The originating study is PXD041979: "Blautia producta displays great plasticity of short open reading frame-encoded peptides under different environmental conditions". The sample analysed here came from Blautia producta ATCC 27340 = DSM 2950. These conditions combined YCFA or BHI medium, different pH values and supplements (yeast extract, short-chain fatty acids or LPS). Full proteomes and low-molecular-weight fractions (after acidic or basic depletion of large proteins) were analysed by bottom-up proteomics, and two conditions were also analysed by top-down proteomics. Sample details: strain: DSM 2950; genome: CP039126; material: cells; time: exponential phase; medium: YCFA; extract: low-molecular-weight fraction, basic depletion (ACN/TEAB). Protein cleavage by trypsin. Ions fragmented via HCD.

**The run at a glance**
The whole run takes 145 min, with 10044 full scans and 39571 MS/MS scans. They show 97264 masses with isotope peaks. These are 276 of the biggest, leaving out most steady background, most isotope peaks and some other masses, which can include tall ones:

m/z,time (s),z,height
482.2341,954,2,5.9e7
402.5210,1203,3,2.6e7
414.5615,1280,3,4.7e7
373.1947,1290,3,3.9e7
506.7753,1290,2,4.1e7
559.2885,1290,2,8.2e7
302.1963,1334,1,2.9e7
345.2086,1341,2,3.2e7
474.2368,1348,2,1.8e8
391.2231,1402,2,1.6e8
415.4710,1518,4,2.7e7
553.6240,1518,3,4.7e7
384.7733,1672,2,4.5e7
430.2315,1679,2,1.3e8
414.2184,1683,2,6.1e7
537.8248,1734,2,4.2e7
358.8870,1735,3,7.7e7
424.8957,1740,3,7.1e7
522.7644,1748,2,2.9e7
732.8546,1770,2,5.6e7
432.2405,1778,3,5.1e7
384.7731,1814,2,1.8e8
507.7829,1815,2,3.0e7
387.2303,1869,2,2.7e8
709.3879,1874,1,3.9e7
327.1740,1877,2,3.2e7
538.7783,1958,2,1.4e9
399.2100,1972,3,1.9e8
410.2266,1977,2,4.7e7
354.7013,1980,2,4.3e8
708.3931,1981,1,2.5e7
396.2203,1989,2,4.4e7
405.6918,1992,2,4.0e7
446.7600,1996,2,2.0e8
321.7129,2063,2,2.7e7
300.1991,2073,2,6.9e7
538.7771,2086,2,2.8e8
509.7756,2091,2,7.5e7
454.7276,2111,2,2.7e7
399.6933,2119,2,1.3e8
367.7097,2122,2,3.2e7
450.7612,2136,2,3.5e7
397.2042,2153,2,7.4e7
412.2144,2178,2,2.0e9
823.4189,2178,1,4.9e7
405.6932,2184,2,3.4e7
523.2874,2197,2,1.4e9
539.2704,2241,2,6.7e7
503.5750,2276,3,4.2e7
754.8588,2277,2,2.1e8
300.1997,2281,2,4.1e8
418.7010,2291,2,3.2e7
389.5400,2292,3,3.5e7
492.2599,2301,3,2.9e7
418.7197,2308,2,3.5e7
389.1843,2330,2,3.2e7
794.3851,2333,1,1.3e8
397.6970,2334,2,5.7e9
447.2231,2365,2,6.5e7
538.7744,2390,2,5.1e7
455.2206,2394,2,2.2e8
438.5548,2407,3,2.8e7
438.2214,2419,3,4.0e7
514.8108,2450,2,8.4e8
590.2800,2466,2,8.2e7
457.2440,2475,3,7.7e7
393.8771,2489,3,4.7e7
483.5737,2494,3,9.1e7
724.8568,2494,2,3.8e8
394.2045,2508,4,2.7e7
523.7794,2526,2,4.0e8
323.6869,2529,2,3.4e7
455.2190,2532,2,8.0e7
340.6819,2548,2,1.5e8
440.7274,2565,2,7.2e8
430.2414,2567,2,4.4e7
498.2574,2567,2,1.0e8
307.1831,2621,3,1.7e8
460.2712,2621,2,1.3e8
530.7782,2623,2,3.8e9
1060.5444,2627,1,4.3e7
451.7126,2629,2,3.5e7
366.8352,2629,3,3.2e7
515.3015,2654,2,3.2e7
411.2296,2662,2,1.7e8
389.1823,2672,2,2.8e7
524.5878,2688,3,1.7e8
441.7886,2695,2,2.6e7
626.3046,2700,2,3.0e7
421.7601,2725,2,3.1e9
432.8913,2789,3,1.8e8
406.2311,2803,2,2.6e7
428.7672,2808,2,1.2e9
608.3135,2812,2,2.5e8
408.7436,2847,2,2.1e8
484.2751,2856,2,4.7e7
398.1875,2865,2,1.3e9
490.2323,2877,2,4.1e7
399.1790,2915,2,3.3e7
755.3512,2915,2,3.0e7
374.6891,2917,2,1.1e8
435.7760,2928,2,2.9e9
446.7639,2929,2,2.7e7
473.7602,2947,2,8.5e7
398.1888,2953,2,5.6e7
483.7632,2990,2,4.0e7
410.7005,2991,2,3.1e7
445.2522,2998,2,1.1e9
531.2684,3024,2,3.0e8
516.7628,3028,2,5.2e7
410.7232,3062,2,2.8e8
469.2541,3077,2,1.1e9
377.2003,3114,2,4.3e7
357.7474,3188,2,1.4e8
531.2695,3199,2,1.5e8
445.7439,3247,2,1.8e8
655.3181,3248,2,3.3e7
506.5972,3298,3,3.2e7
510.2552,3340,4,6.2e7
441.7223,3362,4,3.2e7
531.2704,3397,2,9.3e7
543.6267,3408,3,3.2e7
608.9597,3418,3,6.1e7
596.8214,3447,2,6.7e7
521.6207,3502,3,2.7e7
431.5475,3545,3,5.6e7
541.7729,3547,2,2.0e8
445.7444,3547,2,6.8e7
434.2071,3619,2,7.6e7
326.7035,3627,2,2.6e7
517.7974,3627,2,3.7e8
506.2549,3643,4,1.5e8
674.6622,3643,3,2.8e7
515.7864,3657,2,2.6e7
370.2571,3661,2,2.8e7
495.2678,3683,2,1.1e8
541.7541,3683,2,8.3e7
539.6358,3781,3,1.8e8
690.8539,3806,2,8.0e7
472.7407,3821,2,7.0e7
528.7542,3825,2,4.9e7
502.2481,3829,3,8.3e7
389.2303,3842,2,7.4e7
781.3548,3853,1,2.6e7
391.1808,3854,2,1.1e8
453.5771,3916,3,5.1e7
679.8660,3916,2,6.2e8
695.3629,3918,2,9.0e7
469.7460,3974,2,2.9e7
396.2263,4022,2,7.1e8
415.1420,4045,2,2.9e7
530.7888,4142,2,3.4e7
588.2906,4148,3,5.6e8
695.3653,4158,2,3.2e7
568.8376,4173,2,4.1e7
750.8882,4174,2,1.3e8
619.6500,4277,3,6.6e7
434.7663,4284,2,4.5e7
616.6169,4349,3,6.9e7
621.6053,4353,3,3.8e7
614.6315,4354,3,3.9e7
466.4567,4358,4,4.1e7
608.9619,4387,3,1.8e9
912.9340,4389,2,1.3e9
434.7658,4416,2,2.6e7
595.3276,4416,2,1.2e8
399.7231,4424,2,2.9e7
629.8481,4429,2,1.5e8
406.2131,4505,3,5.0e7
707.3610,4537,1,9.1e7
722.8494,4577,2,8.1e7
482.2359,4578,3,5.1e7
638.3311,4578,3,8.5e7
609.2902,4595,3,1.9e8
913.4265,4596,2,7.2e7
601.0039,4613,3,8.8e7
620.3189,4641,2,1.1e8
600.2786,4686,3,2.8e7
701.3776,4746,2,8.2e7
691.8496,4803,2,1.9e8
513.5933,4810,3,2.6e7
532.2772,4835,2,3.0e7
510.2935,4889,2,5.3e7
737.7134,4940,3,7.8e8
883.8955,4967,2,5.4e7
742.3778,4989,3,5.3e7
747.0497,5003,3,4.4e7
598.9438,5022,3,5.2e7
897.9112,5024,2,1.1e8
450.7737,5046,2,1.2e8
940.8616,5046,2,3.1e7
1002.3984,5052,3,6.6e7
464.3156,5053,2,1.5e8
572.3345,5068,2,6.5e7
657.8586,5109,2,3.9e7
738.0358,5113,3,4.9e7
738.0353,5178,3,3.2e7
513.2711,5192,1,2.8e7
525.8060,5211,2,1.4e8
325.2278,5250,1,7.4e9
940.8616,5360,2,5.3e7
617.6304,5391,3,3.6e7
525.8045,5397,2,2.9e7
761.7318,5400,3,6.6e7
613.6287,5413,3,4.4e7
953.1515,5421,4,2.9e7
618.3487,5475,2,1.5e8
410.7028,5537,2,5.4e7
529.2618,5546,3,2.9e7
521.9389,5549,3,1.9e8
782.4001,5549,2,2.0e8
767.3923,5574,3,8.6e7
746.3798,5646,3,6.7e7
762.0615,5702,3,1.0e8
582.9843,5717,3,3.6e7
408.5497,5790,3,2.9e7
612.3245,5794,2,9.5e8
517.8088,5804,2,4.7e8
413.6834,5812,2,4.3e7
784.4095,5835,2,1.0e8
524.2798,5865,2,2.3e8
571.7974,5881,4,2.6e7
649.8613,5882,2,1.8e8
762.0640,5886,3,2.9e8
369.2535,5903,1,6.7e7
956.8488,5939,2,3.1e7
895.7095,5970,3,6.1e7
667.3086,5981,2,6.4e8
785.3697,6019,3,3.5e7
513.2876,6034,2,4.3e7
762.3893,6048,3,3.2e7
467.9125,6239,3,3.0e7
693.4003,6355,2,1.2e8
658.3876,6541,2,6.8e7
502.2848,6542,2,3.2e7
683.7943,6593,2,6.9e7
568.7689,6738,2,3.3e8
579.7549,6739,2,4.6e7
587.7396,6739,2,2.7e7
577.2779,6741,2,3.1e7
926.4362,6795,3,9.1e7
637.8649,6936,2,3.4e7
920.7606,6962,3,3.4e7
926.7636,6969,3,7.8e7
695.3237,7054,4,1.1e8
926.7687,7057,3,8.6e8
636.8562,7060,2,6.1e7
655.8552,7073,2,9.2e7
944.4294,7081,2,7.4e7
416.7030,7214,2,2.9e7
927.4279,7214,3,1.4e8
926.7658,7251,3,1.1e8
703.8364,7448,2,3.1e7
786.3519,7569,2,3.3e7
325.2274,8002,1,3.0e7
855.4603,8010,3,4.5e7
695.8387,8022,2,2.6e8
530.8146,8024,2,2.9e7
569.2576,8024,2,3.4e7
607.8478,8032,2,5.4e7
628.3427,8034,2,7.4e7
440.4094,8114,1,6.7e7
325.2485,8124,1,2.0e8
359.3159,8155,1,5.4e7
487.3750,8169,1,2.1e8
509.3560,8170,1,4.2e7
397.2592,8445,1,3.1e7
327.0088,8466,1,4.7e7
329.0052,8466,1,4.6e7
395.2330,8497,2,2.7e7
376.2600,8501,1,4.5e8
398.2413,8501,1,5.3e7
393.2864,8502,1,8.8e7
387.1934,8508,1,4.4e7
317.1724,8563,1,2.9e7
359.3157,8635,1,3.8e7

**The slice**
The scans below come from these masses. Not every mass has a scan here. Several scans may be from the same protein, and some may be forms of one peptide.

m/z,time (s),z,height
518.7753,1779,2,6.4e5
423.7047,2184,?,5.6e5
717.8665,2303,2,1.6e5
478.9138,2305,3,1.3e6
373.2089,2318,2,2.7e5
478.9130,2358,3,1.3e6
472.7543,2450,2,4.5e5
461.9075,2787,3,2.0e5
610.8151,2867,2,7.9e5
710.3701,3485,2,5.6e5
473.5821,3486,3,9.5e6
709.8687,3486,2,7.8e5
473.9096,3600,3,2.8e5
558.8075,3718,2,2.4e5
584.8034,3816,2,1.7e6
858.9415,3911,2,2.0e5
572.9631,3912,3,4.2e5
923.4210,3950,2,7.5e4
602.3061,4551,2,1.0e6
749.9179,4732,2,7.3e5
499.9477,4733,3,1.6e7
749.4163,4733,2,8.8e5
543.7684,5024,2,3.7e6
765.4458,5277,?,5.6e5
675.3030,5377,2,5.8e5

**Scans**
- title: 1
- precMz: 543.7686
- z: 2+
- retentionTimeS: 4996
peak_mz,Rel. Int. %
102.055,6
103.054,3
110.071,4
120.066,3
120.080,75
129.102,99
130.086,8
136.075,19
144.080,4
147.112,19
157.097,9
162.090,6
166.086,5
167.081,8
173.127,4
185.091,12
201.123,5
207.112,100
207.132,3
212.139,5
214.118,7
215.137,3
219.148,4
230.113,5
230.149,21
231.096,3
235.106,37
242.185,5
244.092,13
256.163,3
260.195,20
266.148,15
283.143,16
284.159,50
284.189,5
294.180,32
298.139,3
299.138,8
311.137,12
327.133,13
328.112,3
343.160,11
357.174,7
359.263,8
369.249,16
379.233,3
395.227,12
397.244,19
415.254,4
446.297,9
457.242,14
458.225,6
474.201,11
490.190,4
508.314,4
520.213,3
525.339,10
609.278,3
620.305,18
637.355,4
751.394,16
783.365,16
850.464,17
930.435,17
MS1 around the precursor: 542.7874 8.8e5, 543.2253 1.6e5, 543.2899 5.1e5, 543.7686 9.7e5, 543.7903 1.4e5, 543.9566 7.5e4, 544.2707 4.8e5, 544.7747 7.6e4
Fragment annotation: y1 +K at 147.112; y2 +F at 294.180; y3 +Y at 457.242; y4 +Y at 620.305; y5 +Y at 783.365; y6 +F at 930.435; b2 +GV at 157.097; y1-NH3 at 130.086; a2 at 129.102; int. FYY at 474.201; Imm-F at 120.080; Imm-Y at 136.075
Putative peptide: GVFYYYFK
Conf.: 0.99
Also possible: none in contention

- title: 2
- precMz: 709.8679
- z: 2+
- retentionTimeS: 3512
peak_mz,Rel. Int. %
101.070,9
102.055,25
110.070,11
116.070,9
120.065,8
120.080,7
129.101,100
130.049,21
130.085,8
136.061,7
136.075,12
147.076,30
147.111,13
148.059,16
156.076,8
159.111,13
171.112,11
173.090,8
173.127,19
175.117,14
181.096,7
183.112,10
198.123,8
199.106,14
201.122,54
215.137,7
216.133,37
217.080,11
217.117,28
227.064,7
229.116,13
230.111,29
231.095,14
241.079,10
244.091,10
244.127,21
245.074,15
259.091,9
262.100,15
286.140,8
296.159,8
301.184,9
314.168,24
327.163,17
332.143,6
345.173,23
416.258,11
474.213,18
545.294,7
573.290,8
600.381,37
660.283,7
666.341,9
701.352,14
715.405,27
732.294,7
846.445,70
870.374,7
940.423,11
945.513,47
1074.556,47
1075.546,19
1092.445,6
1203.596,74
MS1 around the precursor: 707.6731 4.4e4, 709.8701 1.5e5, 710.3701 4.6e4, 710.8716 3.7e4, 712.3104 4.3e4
Fragment annotation: y1 +R at 175.117; y3 +IQ at 416.258; y5 +AI at 600.381; y6 +D at 715.405; y7 +M at 846.445; y8 +V at 945.513; y9 +E at 1074.556; y10 +E at 1203.596; y11++ +K at 666.341; b2 +SK at 216.133; b3 +E at 345.173; b4 +E at 474.213; b5 +V at 573.290; b2-H2O at 198.123; b2-NH3 at 199.106; b3-H2O at 327.163; precursor-NH3++ at 701.352; Imm-Q at 101.070; Imm-E at 102.055
Putative peptide: SKEEVMDAIIQR
Conf.: 0.99
Also possible: none in contention

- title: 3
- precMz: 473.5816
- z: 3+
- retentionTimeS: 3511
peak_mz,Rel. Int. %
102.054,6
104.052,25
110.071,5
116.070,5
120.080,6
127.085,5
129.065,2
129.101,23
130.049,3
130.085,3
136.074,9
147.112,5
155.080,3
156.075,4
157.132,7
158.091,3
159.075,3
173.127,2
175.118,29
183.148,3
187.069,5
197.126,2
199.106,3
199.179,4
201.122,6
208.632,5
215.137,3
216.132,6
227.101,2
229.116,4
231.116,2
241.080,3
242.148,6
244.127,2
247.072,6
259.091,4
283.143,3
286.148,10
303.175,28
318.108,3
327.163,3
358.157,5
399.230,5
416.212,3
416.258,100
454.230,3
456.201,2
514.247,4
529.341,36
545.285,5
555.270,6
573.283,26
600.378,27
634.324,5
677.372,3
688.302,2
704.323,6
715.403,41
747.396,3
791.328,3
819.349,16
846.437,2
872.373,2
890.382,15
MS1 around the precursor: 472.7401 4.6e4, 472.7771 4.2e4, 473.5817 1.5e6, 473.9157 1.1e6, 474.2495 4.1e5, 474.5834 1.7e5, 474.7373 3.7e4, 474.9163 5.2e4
Same neutral mass as scan 2, at another charge and at about the same time. Recurring here: scan 2's b2, b5, y1, y3, y5, y6 and y7.
Fragment annotation: y1 +R at 175.118; y2 +Q at 303.175; y3 +I at 416.258; y3++ at 208.632; y4 +I at 529.341; y5 +A at 600.378; y6 +D at 715.403; y7 +M at 846.437; b2 +SK at 216.132; b5 +EEV at 573.283; b6 +M at 704.323; b7 +D at 819.349; b8 +A at 890.382; y1-NH3 at 158.091; y2-NH3 at 286.148; y3-NH3 at 399.230; b2-NH3 at 199.106; b3-H2O at 327.163; b4-H2O at 456.201; b5-H2O at 555.270; b8-H2O at 872.373; a5 at 545.285; int. DA-CO at 159.075; int. DA at 187.069; int. EV-CO at 201.122; int. EV at 229.116; int. VM at 231.116; int. EE-H2O at 241.080; int. IQ at 242.148; int. MD at 247.072; int. EE at 259.091; int. MDA at 318.108; int. EEV at 358.157; Imm-E at 102.054; Imm-M at 104.052
Putative peptide: SKEEVMDAIIQR
Conf.: 0.98
Also possible: none in contention

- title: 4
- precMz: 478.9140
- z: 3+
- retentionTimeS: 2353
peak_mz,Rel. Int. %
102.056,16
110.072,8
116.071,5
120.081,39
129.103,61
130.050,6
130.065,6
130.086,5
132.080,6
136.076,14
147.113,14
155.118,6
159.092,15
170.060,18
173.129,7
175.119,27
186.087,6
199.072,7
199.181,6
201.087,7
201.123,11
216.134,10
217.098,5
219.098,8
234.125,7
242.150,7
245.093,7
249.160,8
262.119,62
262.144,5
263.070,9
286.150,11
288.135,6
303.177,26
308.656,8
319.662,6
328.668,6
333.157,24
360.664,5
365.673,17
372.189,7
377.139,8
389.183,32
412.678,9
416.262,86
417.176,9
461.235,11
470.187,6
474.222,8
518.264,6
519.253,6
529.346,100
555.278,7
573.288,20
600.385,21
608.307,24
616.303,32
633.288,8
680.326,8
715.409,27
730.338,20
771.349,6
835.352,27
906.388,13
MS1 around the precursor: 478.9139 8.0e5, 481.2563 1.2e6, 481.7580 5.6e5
Against scan 3, the neutral mass is about 16.00 Da heavier. Shared peaks include that scan's b2, b5, y1, y2, y3, y4, y5 and y6. Moved by the same mass: scan 3's b7 to 835.352, b8 to 906.388.
Fragment annotation: y1 +R at 175.119; y2 +Q at 303.177; y3 +I at 416.262; y4 +I at 529.346; y5 +A at 600.385; y6 +D at 715.409; b2 +SK at 216.134; b4 +EE at 474.222; b5 +V at 573.288; b6++ +M[+15.9949] at 360.664; b7 +D at 835.352; b8 +A at 906.388; y2-NH3 at 286.150; b5-H2O at 555.278; b7-CH4SO at 771.349; Imm-E at 102.056
Putative peptide: SKEEVM[+15.9949]DAIIQR
Conf.: 0.98
Also possible: none in contention

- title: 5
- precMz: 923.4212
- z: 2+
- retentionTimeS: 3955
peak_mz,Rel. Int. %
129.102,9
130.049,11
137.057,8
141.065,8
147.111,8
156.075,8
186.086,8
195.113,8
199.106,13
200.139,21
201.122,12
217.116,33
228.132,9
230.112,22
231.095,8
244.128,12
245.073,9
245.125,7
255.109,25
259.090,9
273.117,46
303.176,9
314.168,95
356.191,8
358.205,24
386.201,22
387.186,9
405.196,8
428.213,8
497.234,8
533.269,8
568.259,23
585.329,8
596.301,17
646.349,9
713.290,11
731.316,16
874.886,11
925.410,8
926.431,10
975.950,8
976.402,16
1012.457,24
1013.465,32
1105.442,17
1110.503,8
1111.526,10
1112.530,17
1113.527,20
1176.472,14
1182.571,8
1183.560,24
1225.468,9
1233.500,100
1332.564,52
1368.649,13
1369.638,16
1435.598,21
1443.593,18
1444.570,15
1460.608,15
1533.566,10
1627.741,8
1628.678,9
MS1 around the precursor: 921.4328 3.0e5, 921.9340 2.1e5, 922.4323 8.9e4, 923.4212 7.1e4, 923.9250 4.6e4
Fragment annotation: y1 +K at 147.111; y3 +EE at 405.196; y4 +Y at 568.259; y5 +Y at 731.316; y7 +NM at 976.402; y8 +E at 1105.442; y9 +A at 1176.472; y10 +G at 1233.500; y11 +V at 1332.564; y12 +Q at 1460.608; b3 +GTN at 273.117; b4 +I at 386.201; y1-H2O at 129.102; y3-H2O at 387.186; y12-NH3 at 1443.593; b2-H2O at 141.065; b3-H2O at 255.109; b5-NH3 at 497.234; b6-NH3 at 596.301; a3 at 245.125; a4 at 358.205; int. VGA at 228.132; int. NIQ at 356.191
Putative peptide: GTNIQVGAENMYYEEK
Conf.: 0.99
Also possible: none in contention

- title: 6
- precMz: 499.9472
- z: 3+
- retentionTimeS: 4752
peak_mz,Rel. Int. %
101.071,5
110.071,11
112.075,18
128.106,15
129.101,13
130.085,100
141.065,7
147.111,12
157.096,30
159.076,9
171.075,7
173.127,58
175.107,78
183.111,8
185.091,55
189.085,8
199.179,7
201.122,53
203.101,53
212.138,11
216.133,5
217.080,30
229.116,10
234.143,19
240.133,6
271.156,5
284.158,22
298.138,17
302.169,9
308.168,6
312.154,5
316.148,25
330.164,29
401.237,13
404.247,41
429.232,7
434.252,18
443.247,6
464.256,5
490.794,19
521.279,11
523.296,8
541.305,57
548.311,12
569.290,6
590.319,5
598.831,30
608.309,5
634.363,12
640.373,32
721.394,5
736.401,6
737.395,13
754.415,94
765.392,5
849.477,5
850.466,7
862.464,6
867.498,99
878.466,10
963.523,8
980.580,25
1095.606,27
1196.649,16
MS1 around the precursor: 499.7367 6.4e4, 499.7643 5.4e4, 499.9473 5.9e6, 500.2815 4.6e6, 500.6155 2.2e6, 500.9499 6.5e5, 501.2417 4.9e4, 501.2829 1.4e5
Fragment annotation: y1 +K at 147.111; y2 +S at 234.143; y4 +GL at 404.247; y5 +H at 541.305; y5++ at 271.156; y6 +V at 640.373; y7 +N at 754.415; y8 +L at 867.498; y8++ at 434.252; y9 +I at 980.580; y9++ at 490.794; y10 +D at 1095.606; y10++ at 548.311; y11 +T at 1196.649; y11++ at 598.831; b2 +TT at 203.101; b3 +V at 302.169; y1-H2O at 129.101; y1-NH3 at 130.085; y2-H2O at 216.133; y5-H2O at 523.296; y7-H2O at 736.401; y7-NH3 at 737.395; y8-NH3 at 850.466; y11-NH3++ at 590.319; b2-H2O at 185.091; b3-H2O at 284.158; a2 at 175.107; int. TV-CO at 173.127; int. TV-H2O at 183.111; int. TD-CO at 189.085; int. TV at 201.122; int. TD at 217.080; int. DI at 229.116; int. VTD-H2O at 298.138; int. HGL at 308.168; int. TDI-H2O at 312.154; int. VTD at 316.148; int. TDI at 330.164; int. VTDI at 429.232; int. TDIL at 443.247; int. LNVH at 464.256; Imm-H at 110.071
Putative peptide: TTVTDILNVHGLSK
Conf.: 0.99
Also possible: none in contention

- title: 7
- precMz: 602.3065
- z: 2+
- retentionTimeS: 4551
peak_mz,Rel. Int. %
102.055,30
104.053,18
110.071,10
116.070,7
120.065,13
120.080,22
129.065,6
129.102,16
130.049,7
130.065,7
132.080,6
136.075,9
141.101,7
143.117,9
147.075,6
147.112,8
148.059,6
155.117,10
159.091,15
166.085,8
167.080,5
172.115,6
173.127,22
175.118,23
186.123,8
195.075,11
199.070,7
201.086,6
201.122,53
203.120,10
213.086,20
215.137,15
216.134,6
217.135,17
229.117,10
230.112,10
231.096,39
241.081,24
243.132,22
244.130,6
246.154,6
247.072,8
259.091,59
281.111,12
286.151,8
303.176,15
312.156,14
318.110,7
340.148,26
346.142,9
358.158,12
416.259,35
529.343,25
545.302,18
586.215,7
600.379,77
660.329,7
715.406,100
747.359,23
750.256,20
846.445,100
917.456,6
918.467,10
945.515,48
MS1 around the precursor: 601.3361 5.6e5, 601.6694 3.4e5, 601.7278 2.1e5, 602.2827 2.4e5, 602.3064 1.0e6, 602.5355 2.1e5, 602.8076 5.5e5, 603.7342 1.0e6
Against scan 2, the neutral mass is about 215.12 Da lighter. Recurring here: that scan's y1, y3, y5, y6, y7 and y8. Moved by the same mass: that scan's b4 to 259.091 (b2 here), b5 to 358.158 (b3 here).
Fragment annotation: y1 +R at 175.118; y2 +Q at 303.176; y3 +I at 416.259; y4 +I at 529.343; y5 +A at 600.379; y6 +D at 715.406; y7 +M at 846.445; y8 +V at 945.515; b2 +EE at 259.091; b3 +V at 358.158; y2-NH3 at 286.151; b2-H2O at 241.081; b3-H2O at 340.148; b5-H2O at 586.215; a1 at 102.055; a2 at 231.096; int. EV-CO at 201.122; int. EV at 229.117; int. MD at 247.072; int. MDA at 318.110; int. VMD at 346.142; Imm-M at 104.053
Putative peptide: EEVMDAIIQR
Conf.: 0.99
Also possible: none in contention

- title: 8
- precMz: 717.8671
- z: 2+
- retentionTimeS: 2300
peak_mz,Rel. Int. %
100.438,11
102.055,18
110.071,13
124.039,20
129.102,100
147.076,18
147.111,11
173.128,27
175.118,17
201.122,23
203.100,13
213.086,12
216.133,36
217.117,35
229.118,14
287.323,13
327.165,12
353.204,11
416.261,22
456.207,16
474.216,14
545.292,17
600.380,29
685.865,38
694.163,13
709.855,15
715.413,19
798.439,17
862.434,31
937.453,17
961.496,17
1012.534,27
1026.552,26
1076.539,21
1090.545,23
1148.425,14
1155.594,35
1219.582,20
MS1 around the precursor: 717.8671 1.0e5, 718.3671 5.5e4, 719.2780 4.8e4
Same neutral mass as scan 4, in a different charge state. Recurring here: scan 4's b2, b4, y1, y3, y5 and y6.
Fragment annotation: y1 +R at 175.118; y3 +IQ at 416.261; y5 +AI at 600.380; y6 +D at 715.413; y7 +M[+15.9949] at 862.434; y8 +V at 961.496; y9 +E at 1090.545; y10 +E at 1219.582; b2 +SK at 216.133; b4 +EE at 474.216; y7-CH4SO at 798.439; y9-CH4SO at 1026.552; y10-CH4SO at 1155.594; b3-H2O at 327.165; b4-H2O at 456.207; precursor-CH4SO++ at 685.865; Imm-E at 102.055
Putative peptide: SKEEVM[+15.9949]DAIIQR
Conf.: 0.99
Also possible: none in contention

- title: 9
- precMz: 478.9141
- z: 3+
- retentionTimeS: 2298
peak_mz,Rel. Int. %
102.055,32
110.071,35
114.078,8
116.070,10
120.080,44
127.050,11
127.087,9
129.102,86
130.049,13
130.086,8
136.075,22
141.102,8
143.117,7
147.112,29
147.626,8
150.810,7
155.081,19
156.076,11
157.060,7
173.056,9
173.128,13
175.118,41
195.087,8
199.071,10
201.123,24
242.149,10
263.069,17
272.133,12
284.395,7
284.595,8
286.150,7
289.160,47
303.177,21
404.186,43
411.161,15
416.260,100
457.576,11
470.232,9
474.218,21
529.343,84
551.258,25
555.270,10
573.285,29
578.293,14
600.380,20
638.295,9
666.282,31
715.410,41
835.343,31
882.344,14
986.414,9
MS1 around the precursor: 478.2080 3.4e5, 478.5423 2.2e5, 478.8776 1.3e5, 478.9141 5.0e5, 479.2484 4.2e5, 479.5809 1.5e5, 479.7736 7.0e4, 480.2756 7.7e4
Same precursor as scan 4. Recurring here: that scan's b5, b7, y1, y2, y3, y4, y5 and y6.
Fragment annotation: y1 +R at 175.118; y2 +Q at 303.177; y3 +I at 416.260; y4 +I at 529.343; y5 +A at 600.380; y6 +D at 715.410; b4 at 474.218; b5 +V at 573.285; b7 +M[+15.9949]D at 835.343; y2-NH3 at 286.150; b5-H2O at 555.270; precursor-CH4SO+++ at 457.576; Imm-E at 102.055
Putative peptide: SKEEVM[+15.9949]DAIIQR
Conf.: 0.98
Also possible: none in contention

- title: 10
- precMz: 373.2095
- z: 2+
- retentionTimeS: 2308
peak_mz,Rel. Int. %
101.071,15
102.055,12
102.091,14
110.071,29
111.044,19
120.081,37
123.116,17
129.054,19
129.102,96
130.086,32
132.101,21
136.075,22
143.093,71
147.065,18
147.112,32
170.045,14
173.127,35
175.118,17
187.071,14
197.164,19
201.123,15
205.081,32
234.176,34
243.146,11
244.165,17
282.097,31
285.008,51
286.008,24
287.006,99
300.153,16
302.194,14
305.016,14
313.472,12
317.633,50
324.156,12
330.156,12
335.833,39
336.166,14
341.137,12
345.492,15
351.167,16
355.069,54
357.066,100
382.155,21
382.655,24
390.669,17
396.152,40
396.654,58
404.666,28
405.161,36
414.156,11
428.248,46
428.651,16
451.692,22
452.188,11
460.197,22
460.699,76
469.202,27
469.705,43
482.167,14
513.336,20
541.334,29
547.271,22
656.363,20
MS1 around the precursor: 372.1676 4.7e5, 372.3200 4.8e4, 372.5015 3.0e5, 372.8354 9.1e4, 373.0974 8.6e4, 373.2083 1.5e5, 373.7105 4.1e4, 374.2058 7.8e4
Fragment annotation: y2 +DA at 205.081; b4 at 428.248; b5 +L at 541.334; b6 +D at 656.363; y2-H2O at 187.071; y3-H2O at 300.153; a5 at 513.336; Imm-E at 102.055
Putative peptide: KGELLDA
Conf.: 0.50
Also possible: another sequence or form, 0.50

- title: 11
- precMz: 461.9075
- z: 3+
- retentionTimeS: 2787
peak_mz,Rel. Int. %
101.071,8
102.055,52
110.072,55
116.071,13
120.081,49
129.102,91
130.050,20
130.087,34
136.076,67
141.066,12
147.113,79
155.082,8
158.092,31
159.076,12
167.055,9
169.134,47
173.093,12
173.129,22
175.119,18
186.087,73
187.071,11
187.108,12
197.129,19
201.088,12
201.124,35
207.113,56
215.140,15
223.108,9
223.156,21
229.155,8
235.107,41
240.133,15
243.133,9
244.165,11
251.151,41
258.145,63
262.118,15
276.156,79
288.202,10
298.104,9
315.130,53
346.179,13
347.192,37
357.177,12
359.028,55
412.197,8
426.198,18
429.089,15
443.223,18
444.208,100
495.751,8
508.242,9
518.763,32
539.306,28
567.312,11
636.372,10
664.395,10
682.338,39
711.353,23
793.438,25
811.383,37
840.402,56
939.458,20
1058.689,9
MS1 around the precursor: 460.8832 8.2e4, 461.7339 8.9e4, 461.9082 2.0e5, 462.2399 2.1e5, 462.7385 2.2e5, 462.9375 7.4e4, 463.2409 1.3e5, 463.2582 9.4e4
Fragment annotation: y1 +R at 175.119; y2 +I at 288.202; y4 +HN at 539.306; y6 +GD at 711.353; y7 +E at 840.402; y8 +V at 939.458; y9++ +P at 518.763; y9+++ at 346.179; b2 +AY at 235.107; y1-NH3 at 158.092; a2 at 207.113; Imm-E at 102.055; Imm-H at 110.072; Imm-Y at 136.076
Putative peptide: AYIPVEGDHNIR
Conf.: 0.98
Also possible: none in contention

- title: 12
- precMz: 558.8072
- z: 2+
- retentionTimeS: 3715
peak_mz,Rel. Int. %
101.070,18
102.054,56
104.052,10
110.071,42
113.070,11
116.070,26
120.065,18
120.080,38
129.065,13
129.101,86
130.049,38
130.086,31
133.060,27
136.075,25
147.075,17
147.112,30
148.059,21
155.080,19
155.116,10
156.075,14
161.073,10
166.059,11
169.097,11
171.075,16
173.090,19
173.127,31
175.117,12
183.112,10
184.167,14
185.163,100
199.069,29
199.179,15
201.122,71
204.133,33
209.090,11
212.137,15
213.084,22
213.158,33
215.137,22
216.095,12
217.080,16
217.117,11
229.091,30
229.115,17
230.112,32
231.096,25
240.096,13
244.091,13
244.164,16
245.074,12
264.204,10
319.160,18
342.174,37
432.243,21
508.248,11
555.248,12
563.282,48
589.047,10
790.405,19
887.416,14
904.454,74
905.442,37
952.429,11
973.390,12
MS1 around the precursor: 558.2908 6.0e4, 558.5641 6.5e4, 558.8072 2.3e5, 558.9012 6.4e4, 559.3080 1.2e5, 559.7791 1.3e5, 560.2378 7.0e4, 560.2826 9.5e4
Fragment annotation: y1 +K at 147.112; y2 +G at 204.133; y3 +D at 319.160; y4 +L at 432.243; y5 +M at 563.282; y7 +NI at 790.405; y8 +N at 904.454; b2 +LV at 213.158; y1-H2O at 129.101; y1-NH3 at 130.086; y8-NH3 at 887.416; a2 at 185.163; int. NNI at 342.174; Imm-M at 104.052
Putative peptide: LVNNIMLDGK
Conf.: 0.99
Also possible: none in contention

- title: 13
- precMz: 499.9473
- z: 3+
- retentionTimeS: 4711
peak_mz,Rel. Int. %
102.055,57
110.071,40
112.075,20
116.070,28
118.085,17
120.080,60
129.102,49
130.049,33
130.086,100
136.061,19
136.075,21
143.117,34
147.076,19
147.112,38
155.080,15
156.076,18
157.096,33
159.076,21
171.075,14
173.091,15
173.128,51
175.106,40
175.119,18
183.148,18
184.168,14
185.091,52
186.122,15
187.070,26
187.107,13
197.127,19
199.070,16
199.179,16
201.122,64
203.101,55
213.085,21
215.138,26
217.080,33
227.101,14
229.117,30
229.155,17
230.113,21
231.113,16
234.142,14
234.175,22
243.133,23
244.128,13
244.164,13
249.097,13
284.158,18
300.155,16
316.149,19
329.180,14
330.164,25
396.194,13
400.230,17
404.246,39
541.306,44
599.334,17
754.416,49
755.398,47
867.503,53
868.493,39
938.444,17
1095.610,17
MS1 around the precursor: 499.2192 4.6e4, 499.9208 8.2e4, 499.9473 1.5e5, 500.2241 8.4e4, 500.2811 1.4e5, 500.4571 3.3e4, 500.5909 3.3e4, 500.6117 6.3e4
The same precursor as scan 6. Shared peaks include scan 6's b2, y1, y2, y4, y5, y7, y8 and y10.
Fragment annotation: y1 +K at 147.112; y2 +S at 234.142; y4 +GL at 404.246; y5 +H at 541.306; y7 +NV at 754.416; y8 +L at 867.503; y10 +DI at 1095.610; b2 +TT at 203.101; y1-H2O at 129.102; y1-NH3 at 130.086; b2-H2O at 185.091; b3-H2O at 284.158; a2 at 175.106; int. VTD at 316.149; int. TDI at 330.164; Imm-H at 110.071
Putative peptide: TTVTDILNVHGLSK
Conf.: 0.99
Also possible: none in contention

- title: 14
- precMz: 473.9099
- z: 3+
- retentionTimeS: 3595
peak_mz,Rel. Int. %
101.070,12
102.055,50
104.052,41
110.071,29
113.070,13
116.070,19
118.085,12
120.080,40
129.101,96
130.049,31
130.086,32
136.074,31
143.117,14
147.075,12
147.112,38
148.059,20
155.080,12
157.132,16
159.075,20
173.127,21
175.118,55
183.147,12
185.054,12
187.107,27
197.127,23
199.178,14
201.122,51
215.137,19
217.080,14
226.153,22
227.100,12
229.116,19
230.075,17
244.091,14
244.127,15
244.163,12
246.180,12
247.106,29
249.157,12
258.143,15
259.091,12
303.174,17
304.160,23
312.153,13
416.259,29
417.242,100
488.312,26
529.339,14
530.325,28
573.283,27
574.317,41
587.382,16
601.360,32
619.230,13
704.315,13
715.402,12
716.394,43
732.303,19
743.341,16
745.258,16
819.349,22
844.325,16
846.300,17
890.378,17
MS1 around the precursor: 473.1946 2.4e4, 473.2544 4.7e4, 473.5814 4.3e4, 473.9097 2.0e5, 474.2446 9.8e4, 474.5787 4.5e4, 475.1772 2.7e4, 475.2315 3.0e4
Compared with scan 3, the neutral mass is about 0.98 Da heavier. Shared peaks include scan 3's b5, b7, b8 and y1. Moved by the same mass: scan 3's y2 to 304.160, y3 to 417.242, y4 to 530.325, y5 to 601.360, y6 to 716.394.
Fragment annotation: y1 +R at 175.118; y2 +Q[+0.9840] at 304.160; y3 +I at 417.242; y4 +I at 530.325; y5 +A at 601.360; y6 +D at 716.394; b5 at 573.283; b7 +MD at 819.349; b8 +A at 890.378; Imm-E at 102.055; Imm-M at 104.052
Putative peptide: SKEEVMDAIIQ[+0.9840]R
Conf.: 0.95
Also possible: none in contention

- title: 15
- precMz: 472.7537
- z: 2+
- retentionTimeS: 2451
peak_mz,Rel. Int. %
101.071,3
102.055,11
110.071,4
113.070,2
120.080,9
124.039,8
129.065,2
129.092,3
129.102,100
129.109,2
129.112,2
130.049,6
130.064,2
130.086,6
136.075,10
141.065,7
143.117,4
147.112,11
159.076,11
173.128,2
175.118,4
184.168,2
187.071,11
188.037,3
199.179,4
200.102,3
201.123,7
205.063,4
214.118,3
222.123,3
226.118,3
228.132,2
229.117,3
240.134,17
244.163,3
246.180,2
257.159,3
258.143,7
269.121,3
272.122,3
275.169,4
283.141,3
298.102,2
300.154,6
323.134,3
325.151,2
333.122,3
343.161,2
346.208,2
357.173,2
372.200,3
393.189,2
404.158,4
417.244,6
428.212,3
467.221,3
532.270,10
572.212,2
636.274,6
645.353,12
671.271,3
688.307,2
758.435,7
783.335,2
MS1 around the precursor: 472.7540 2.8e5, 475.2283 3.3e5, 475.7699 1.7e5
Fragment annotation: y1 +K at 147.112; y2 +Q at 275.169; y3 +A at 346.208; y4 +A at 417.244; y5 +D at 532.270; y6 +L at 645.353; y7 +L at 758.435; b2 +GE at 187.071; b3 +L at 300.154; y1-H2O at 129.102; y1-NH3 at 130.086; y2-H2O at 257.159; y2-NH3 at 258.143; a2 at 159.076; Imm-Q at 101.071; Imm-E at 102.055
Putative peptide: GELLDAAQK
Conf.: 0.90
Also possible: none in contention

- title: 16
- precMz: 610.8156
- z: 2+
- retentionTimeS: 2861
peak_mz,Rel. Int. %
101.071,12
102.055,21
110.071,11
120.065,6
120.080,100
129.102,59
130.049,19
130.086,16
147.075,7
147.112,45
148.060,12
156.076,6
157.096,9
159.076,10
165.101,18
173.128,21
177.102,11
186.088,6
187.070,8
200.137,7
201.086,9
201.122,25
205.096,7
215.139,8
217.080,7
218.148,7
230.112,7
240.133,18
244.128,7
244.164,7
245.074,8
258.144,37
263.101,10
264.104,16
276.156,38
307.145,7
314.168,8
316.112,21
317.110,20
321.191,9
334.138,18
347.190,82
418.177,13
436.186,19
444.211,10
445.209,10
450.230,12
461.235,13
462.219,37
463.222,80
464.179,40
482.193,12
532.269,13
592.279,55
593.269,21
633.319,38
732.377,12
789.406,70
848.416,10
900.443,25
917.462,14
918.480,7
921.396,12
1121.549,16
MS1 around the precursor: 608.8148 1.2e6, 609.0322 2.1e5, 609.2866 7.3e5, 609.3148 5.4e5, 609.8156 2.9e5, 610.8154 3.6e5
Fragment annotation: y1 +K at 147.112; y2 +A at 218.148; y4 +DQ at 461.235; y5 +A at 532.269; y6 +T at 633.319; y7 +V at 732.377; y8 +G at 789.406; y9 +Q at 917.462; y11 +GF at 1121.549; b2 +VG at 157.096; y1-NH3 at 130.086; y2-H2O at 200.137; y2-NH3 at 201.122; y4-NH3 at 444.211; y9-NH3 at 900.443; y9-H2O++ at 450.230; a2 at 129.102; int. GVT-H2O at 240.133; int. GVT at 258.144; Imm-Q at 101.071; Imm-F at 120.080
Putative peptide: VGFQGVTADQAK
Conf.: 0.99
Also possible: none in contention

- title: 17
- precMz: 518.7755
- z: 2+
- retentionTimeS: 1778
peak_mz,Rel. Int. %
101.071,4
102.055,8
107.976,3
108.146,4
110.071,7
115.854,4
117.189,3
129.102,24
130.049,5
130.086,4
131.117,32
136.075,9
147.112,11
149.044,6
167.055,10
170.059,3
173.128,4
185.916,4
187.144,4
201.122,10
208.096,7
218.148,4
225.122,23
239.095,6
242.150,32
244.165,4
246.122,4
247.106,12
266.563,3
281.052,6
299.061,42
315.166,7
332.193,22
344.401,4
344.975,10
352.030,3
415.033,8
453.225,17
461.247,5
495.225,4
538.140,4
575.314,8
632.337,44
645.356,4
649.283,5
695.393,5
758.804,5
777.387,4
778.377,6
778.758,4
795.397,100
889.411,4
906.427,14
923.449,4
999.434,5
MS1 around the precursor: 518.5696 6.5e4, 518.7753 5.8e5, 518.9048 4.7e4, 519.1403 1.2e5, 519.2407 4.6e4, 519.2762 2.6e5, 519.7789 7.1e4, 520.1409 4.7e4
Fragment annotation: y1 +K at 147.112; y2 +A at 218.148; y3 +N at 332.193; y6 +GSV at 575.314; y7 +G at 632.337; y8 +Y at 795.397; y9 +Q at 923.449; b2 +IQ at 242.150; y1-H2O at 129.102; y1-NH3 at 130.086; y2-NH3 at 201.122; y3-NH3 at 315.166; y8-H2O at 777.387; y8-NH3 at 778.377; y9-NH3 at 906.427; y9-H2O++ at 453.225; b2-NH3 at 225.122; Imm-Q at 101.071; Imm-Y at 136.075
Putative peptide: IQYGGSVNAK
Conf.: 0.99
Also possible: none in contention

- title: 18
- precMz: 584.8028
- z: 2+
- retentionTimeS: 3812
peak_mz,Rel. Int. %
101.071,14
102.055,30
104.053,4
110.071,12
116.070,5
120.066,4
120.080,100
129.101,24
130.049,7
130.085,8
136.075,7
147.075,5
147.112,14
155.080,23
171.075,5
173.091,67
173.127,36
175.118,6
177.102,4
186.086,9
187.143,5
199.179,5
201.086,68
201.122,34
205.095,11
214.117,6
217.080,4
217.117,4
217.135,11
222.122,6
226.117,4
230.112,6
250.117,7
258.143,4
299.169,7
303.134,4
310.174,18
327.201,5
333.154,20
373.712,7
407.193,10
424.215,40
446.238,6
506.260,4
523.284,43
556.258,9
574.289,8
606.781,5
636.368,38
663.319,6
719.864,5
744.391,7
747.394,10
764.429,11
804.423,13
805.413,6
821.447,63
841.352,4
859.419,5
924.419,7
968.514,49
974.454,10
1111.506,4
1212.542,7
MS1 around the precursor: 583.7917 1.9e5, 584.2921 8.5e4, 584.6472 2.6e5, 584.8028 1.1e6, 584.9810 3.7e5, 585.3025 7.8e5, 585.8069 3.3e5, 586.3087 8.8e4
Fragment annotation: y1 +K at 147.112; y2 +Y at 310.174; y3 +N at 424.215; y4 +V at 523.284; y5 +I at 636.368; y6 +Q at 764.429; y7 +G at 821.447; y8 +F at 968.514; b2 +AE at 201.086; b8 at 859.419; y1-H2O at 129.101; y1-NH3 at 130.085; y3-NH3 at 407.193; y4-NH3 at 506.260; y6-NH3 at 747.394; y7-NH3 at 804.423; a2 at 173.091; int. FG-CO at 177.102; int. GQ at 186.086; int. FG at 205.095; int. VN at 214.117; int. GQI at 299.169; int. IVN at 327.201; int. FGQ at 333.154; int. FGQI at 446.238; Imm-Q at 101.071; Imm-E at 102.055; Imm-F at 120.080; Imm-Y at 136.075
Putative peptide: AEFGQIVNYK
Conf.: 0.99
Also possible: none in contention
Apparently also in the isolation window: TVILITHDDGIAEQAR, 3+, precursor 584.65. Ions: y1 at 175.118; b2 at 201.122; y5 at 574.289; y7 at 744.391; y9 at 974.454; y10 at 1111.506

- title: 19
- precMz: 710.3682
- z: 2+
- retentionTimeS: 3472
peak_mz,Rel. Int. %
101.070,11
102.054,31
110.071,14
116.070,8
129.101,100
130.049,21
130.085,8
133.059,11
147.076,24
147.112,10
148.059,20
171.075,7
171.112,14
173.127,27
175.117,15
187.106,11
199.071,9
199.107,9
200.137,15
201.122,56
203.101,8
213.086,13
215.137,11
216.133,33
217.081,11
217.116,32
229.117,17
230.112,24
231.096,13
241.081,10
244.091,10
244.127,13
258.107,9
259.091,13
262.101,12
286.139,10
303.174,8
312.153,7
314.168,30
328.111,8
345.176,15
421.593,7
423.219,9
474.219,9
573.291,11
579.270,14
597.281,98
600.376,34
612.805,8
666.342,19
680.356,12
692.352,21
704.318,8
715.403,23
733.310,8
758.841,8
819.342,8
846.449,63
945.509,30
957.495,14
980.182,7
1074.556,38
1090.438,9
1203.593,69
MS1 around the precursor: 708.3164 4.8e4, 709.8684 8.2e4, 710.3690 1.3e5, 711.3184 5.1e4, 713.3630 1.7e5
Fragment annotation: y1 +R at 175.117; y2 +Q at 303.174; y5 +AII at 600.376; y6 +D at 715.403; y7 +M at 846.449; y8 +V at 945.509; y9 +E at 1074.556; y10 +E at 1203.593; y11++ +K at 666.342; b2 +SK at 216.133; b3 +E at 345.176; b4 +E at 474.219; b5 +V at 573.291; b6 +M at 704.318; b7 +D at 819.342; b2-NH3 at 199.107; Imm-Q at 101.070; Imm-E at 102.054
Putative peptide: SKEEVMDAIIQR at M+1
Conf.: 0.99
Also possible: none in contention

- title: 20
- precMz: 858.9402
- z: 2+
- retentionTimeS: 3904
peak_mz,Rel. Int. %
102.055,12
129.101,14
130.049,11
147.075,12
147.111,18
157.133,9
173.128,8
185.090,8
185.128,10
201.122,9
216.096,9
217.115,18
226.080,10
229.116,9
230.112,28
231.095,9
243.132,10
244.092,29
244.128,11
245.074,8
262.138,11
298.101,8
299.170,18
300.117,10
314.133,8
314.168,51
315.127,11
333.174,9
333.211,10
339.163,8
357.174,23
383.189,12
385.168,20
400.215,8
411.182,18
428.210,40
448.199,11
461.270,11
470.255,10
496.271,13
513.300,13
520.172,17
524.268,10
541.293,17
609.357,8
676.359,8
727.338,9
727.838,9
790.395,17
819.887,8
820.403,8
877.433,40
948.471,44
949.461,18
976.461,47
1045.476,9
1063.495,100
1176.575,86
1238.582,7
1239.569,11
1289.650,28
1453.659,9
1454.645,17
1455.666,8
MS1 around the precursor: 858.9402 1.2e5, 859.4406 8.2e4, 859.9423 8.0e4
Fragment annotation: y1 +K at 147.111; y3 +SV at 333.211; y5 +GA at 461.270; y7 +NT at 676.359; y8 +N at 790.395; y9 +S at 877.433; y10 +A at 948.471; y11 +D at 1063.495; y12 +L at 1176.575; y13 +L at 1289.650; b2 +LA at 185.128; b3 +N at 299.170; b4 +E at 428.210; b5 +L at 541.293; y1-H2O at 129.101; y11-H2O at 1045.476; b4-NH3 at 411.182; b5-NH3 at 524.268; b12-H2O at 1238.582; b12-NH3 at 1239.569; b15-NH3 at 1454.645; a2 at 157.133; a4 at 400.215; a5 at 513.300; int. LD-CO at 201.122; int. NT at 216.096; int. NE-H2O at 226.080; int. LD at 229.116; int. TGA at 230.112; int. EL at 243.132; int. NE at 244.092; int. ANE at 315.127; int. NEL-H2O at 339.163; int. NEL at 357.174; int. NELL at 470.255; Imm-E at 102.055
Putative peptide: LANELLDASNNTGASVK
Conf.: 0.99
Also possible: none in contention

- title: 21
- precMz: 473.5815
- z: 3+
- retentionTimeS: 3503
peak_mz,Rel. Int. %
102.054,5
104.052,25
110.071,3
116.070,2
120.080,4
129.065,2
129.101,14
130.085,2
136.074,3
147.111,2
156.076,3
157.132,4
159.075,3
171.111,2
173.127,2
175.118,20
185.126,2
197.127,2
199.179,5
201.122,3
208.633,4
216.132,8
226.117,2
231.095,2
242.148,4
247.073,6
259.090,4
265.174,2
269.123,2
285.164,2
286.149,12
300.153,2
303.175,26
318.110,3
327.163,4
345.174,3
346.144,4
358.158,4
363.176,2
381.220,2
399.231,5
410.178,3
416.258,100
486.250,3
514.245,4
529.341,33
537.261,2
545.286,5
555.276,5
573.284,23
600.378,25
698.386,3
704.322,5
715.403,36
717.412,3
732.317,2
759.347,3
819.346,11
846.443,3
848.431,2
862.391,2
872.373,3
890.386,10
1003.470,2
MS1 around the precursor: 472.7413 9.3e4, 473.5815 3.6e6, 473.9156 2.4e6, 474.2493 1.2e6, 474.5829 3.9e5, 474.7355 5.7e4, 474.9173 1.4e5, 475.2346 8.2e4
The same precursor as scan 3 and at about the same time. The peaks in common include scan 3's y1, y2, y3, y3++, y4, y5, y6 and y7.
Fragment annotation: y1 +R at 175.118; y2 +Q at 303.175; y3 +I at 416.258; y3++ at 208.633; y4 +I at 529.341; y4++ at 265.174; y5 +A at 600.378; y6 +D at 715.403; y7 +M at 846.443; b2 +SK at 216.132; b3 +E at 345.174; b5 +EV at 573.284; b6 +M at 704.322; b7 +D at 819.346; b7++ at 410.178; b8 +A at 890.386; b9 +I at 1003.470; y2-H2O at 285.164; y2-NH3 at 286.149; y3-NH3 at 399.231; b3-H2O at 327.163; b5-H2O at 555.276; b8-H2O at 872.373; a5 at 545.286; a8 at 862.391; int. AI-CO at 157.132; int. AI at 185.126; int. EE-CO at 231.095; int. IQ at 242.148; int. MD at 247.073; int. EE at 259.090; int. DAI at 300.153; int. MDA at 318.110; int. EEV at 358.158; int. KEEV at 486.250; Imm-E at 102.054; Imm-M at 104.052
Putative peptide: SKEEVMDAIIQR
Conf.: 0.98
Also possible: none in contention

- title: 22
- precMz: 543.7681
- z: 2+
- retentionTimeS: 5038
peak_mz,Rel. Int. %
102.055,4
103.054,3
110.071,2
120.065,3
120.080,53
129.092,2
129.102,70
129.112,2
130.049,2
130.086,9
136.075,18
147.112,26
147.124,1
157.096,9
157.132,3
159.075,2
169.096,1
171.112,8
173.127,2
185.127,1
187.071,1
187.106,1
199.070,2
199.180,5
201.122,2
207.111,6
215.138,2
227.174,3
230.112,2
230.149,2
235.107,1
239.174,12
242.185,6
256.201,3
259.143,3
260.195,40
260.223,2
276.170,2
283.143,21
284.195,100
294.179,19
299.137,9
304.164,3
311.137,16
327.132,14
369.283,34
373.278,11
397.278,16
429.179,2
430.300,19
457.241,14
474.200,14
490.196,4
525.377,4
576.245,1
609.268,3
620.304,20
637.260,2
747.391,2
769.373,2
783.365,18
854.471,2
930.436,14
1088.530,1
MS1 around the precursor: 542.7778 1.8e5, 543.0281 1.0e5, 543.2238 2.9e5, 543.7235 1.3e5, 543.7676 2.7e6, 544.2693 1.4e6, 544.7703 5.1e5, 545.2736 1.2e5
Same precursor as scan 1. The peaks in common include that scan's b2, y1, y2, y3, y4, y5 and y6.
Fragment annotation: y1 +K at 147.112; y2 +F at 294.179; y3 +Y at 457.241; y4 +Y at 620.304; y5 +Y at 783.365; y6 +F at 930.436; b2 +GV at 157.096; b3 +F at 304.164; y1-NH3 at 130.086; a2 at 129.102; a3 at 276.170; int. FY-CO at 283.143; int. YY-CO at 299.137; int. FY at 311.137; int. YY at 327.132; int. FYY at 474.200; int. YYY at 490.196; int. FYYY at 637.260; Imm-F at 120.080; Imm-Y at 136.075
Putative peptide: GVFYYYFK
Conf.: 0.99
Also possible: none in contention

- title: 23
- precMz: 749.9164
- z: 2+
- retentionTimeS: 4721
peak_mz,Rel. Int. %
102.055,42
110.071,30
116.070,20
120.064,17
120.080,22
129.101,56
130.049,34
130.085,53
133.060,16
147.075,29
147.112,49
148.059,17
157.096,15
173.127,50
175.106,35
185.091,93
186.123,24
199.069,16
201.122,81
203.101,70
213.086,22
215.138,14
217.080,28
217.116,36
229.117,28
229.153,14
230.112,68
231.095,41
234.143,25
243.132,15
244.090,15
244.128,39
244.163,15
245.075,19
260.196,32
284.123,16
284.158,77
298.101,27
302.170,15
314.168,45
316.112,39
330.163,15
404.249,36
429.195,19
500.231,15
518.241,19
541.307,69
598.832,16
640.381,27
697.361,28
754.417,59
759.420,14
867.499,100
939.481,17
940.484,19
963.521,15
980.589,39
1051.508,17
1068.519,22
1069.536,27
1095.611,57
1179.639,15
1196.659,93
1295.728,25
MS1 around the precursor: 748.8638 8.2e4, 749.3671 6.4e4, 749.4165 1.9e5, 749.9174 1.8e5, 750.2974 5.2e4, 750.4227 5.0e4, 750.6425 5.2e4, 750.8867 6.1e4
Fragment annotation: y1 +K at 147.112; y2 +S at 234.143; y4 +GL at 404.249; y5 +H at 541.307; y6 +V at 640.381; y7 +N at 754.417; y8 +L at 867.499; y9 +I at 980.589; y10 +D at 1095.611; y11 +T at 1196.659; y11++ at 598.832; y12 +V at 1295.728; b2 +TT at 203.101; b3 +V at 302.170; b5 +TD at 518.241; y1-H2O at 129.101; y1-NH3 at 130.085; y2-NH3 at 217.116; y11-NH3 at 1179.639; b2-H2O at 185.091; b3-H2O at 284.158; b5-H2O at 500.231; b9-NH3 at 940.484; a2 at 175.106; int. TV-CO at 173.127; int. TD-H2O at 199.069; int. TV at 201.122; int. TD at 217.080; int. DI at 229.117; int. TDI at 330.163; Imm-H at 110.071
Putative peptide: TTVTDILNVHGLSK at M+1
Conf.: 0.99
Also possible: none in contention

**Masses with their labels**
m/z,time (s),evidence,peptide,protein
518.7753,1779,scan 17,IQYGGSVNAK,tpiA
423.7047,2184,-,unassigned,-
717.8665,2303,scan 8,SKEEVM[+15.9949]DAIIQR,HTH-type transcriptional repressor KstR2 (A0A4P6M4E3)
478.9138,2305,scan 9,SKEEVM[+15.9949]DAIIQR,HTH-type transcriptional repressor KstR2 (A0A4P6M4E3)
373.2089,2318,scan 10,KGELLDA (only a guess),"HTH-type transcriptional repressor KstR2 (A0A4P6M4E3), if the peptide is right"
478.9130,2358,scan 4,SKEEVM[+15.9949]DAIIQR,HTH-type transcriptional repressor KstR2 (A0A4P6M4E3)
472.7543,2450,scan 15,GELLDAAQK,HTH-type transcriptional repressor KstR2 (A0A4P6M4E3)
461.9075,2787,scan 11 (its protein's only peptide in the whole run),AYIPVEGDHNIR,CarD-like/TRCF domain protein (A0ABX6JA33) (rests on one peptide)
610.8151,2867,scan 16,VGFQGVTADQAK,tpiA
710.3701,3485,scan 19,SKEEVMDAIIQR at M+1,HTH-type transcriptional repressor KstR2 (A0A4P6M4E3)
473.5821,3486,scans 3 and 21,SKEEVMDAIIQR,HTH-type transcriptional repressor KstR2 (A0A4P6M4E3)
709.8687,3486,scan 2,SKEEVMDAIIQR,HTH-type transcriptional repressor KstR2 (A0A4P6M4E3)
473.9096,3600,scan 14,SKEEVMDAIIQ[+0.9840]R,HTH-type transcriptional repressor KstR2 (A0A4P6M4E3)
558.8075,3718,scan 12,LVNNIMLDGK,rpsG
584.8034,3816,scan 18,AEFGQIVNYK,tpiA
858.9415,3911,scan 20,LANELLDASNNTGASVK,rpsG
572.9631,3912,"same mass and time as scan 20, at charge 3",LANELLDASNNTGASVK,rpsG
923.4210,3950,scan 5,GTNIQVGAENMYYEEK,tpiA
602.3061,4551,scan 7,EEVMDAIIQR,HTH-type transcriptional repressor KstR2 (A0A4P6M4E3)
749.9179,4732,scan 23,TTVTDILNVHGLSK at M+1,HTH-type transcriptional repressor KstR2 (A0A4P6M4E3)
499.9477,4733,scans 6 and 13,TTVTDILNVHGLSK,HTH-type transcriptional repressor KstR2 (A0A4P6M4E3)
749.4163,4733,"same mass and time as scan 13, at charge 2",TTVTDILNVHGLSK,HTH-type transcriptional repressor KstR2 (A0A4P6M4E3)
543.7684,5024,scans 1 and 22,GVFYYYFK,HTH-type transcriptional repressor KstR2 (A0A4P6M4E3)
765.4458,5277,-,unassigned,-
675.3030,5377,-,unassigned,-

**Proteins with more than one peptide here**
- Scans 1, 2, 3, 4, 6, 7, 8, 9, 13, 14, 15, 19, 21, 22 and 23: 5 peptides of HTH-type transcriptional repressor KstR2 (kstR2_2, A0A4P6M4E3). These scans cover residues 12-20 and 30-63 of its 210 residues. Scan 10 may belong here too.
- Scans 5, 16, 17 and 18: 4 peptides of Triosephosphate isomerase (tpiA, A0ABX6JJT1). These scans cover residues 56-71, 149-160, 208-217 and 240-249 of its 249 residues.
- Scans 12 and 20: 2 peptides of Small ribosomal subunit protein uS7 (rpsG, A0ABX6J9Z3). These scans cover residues 33-42 and 127-143 of its 163 residues.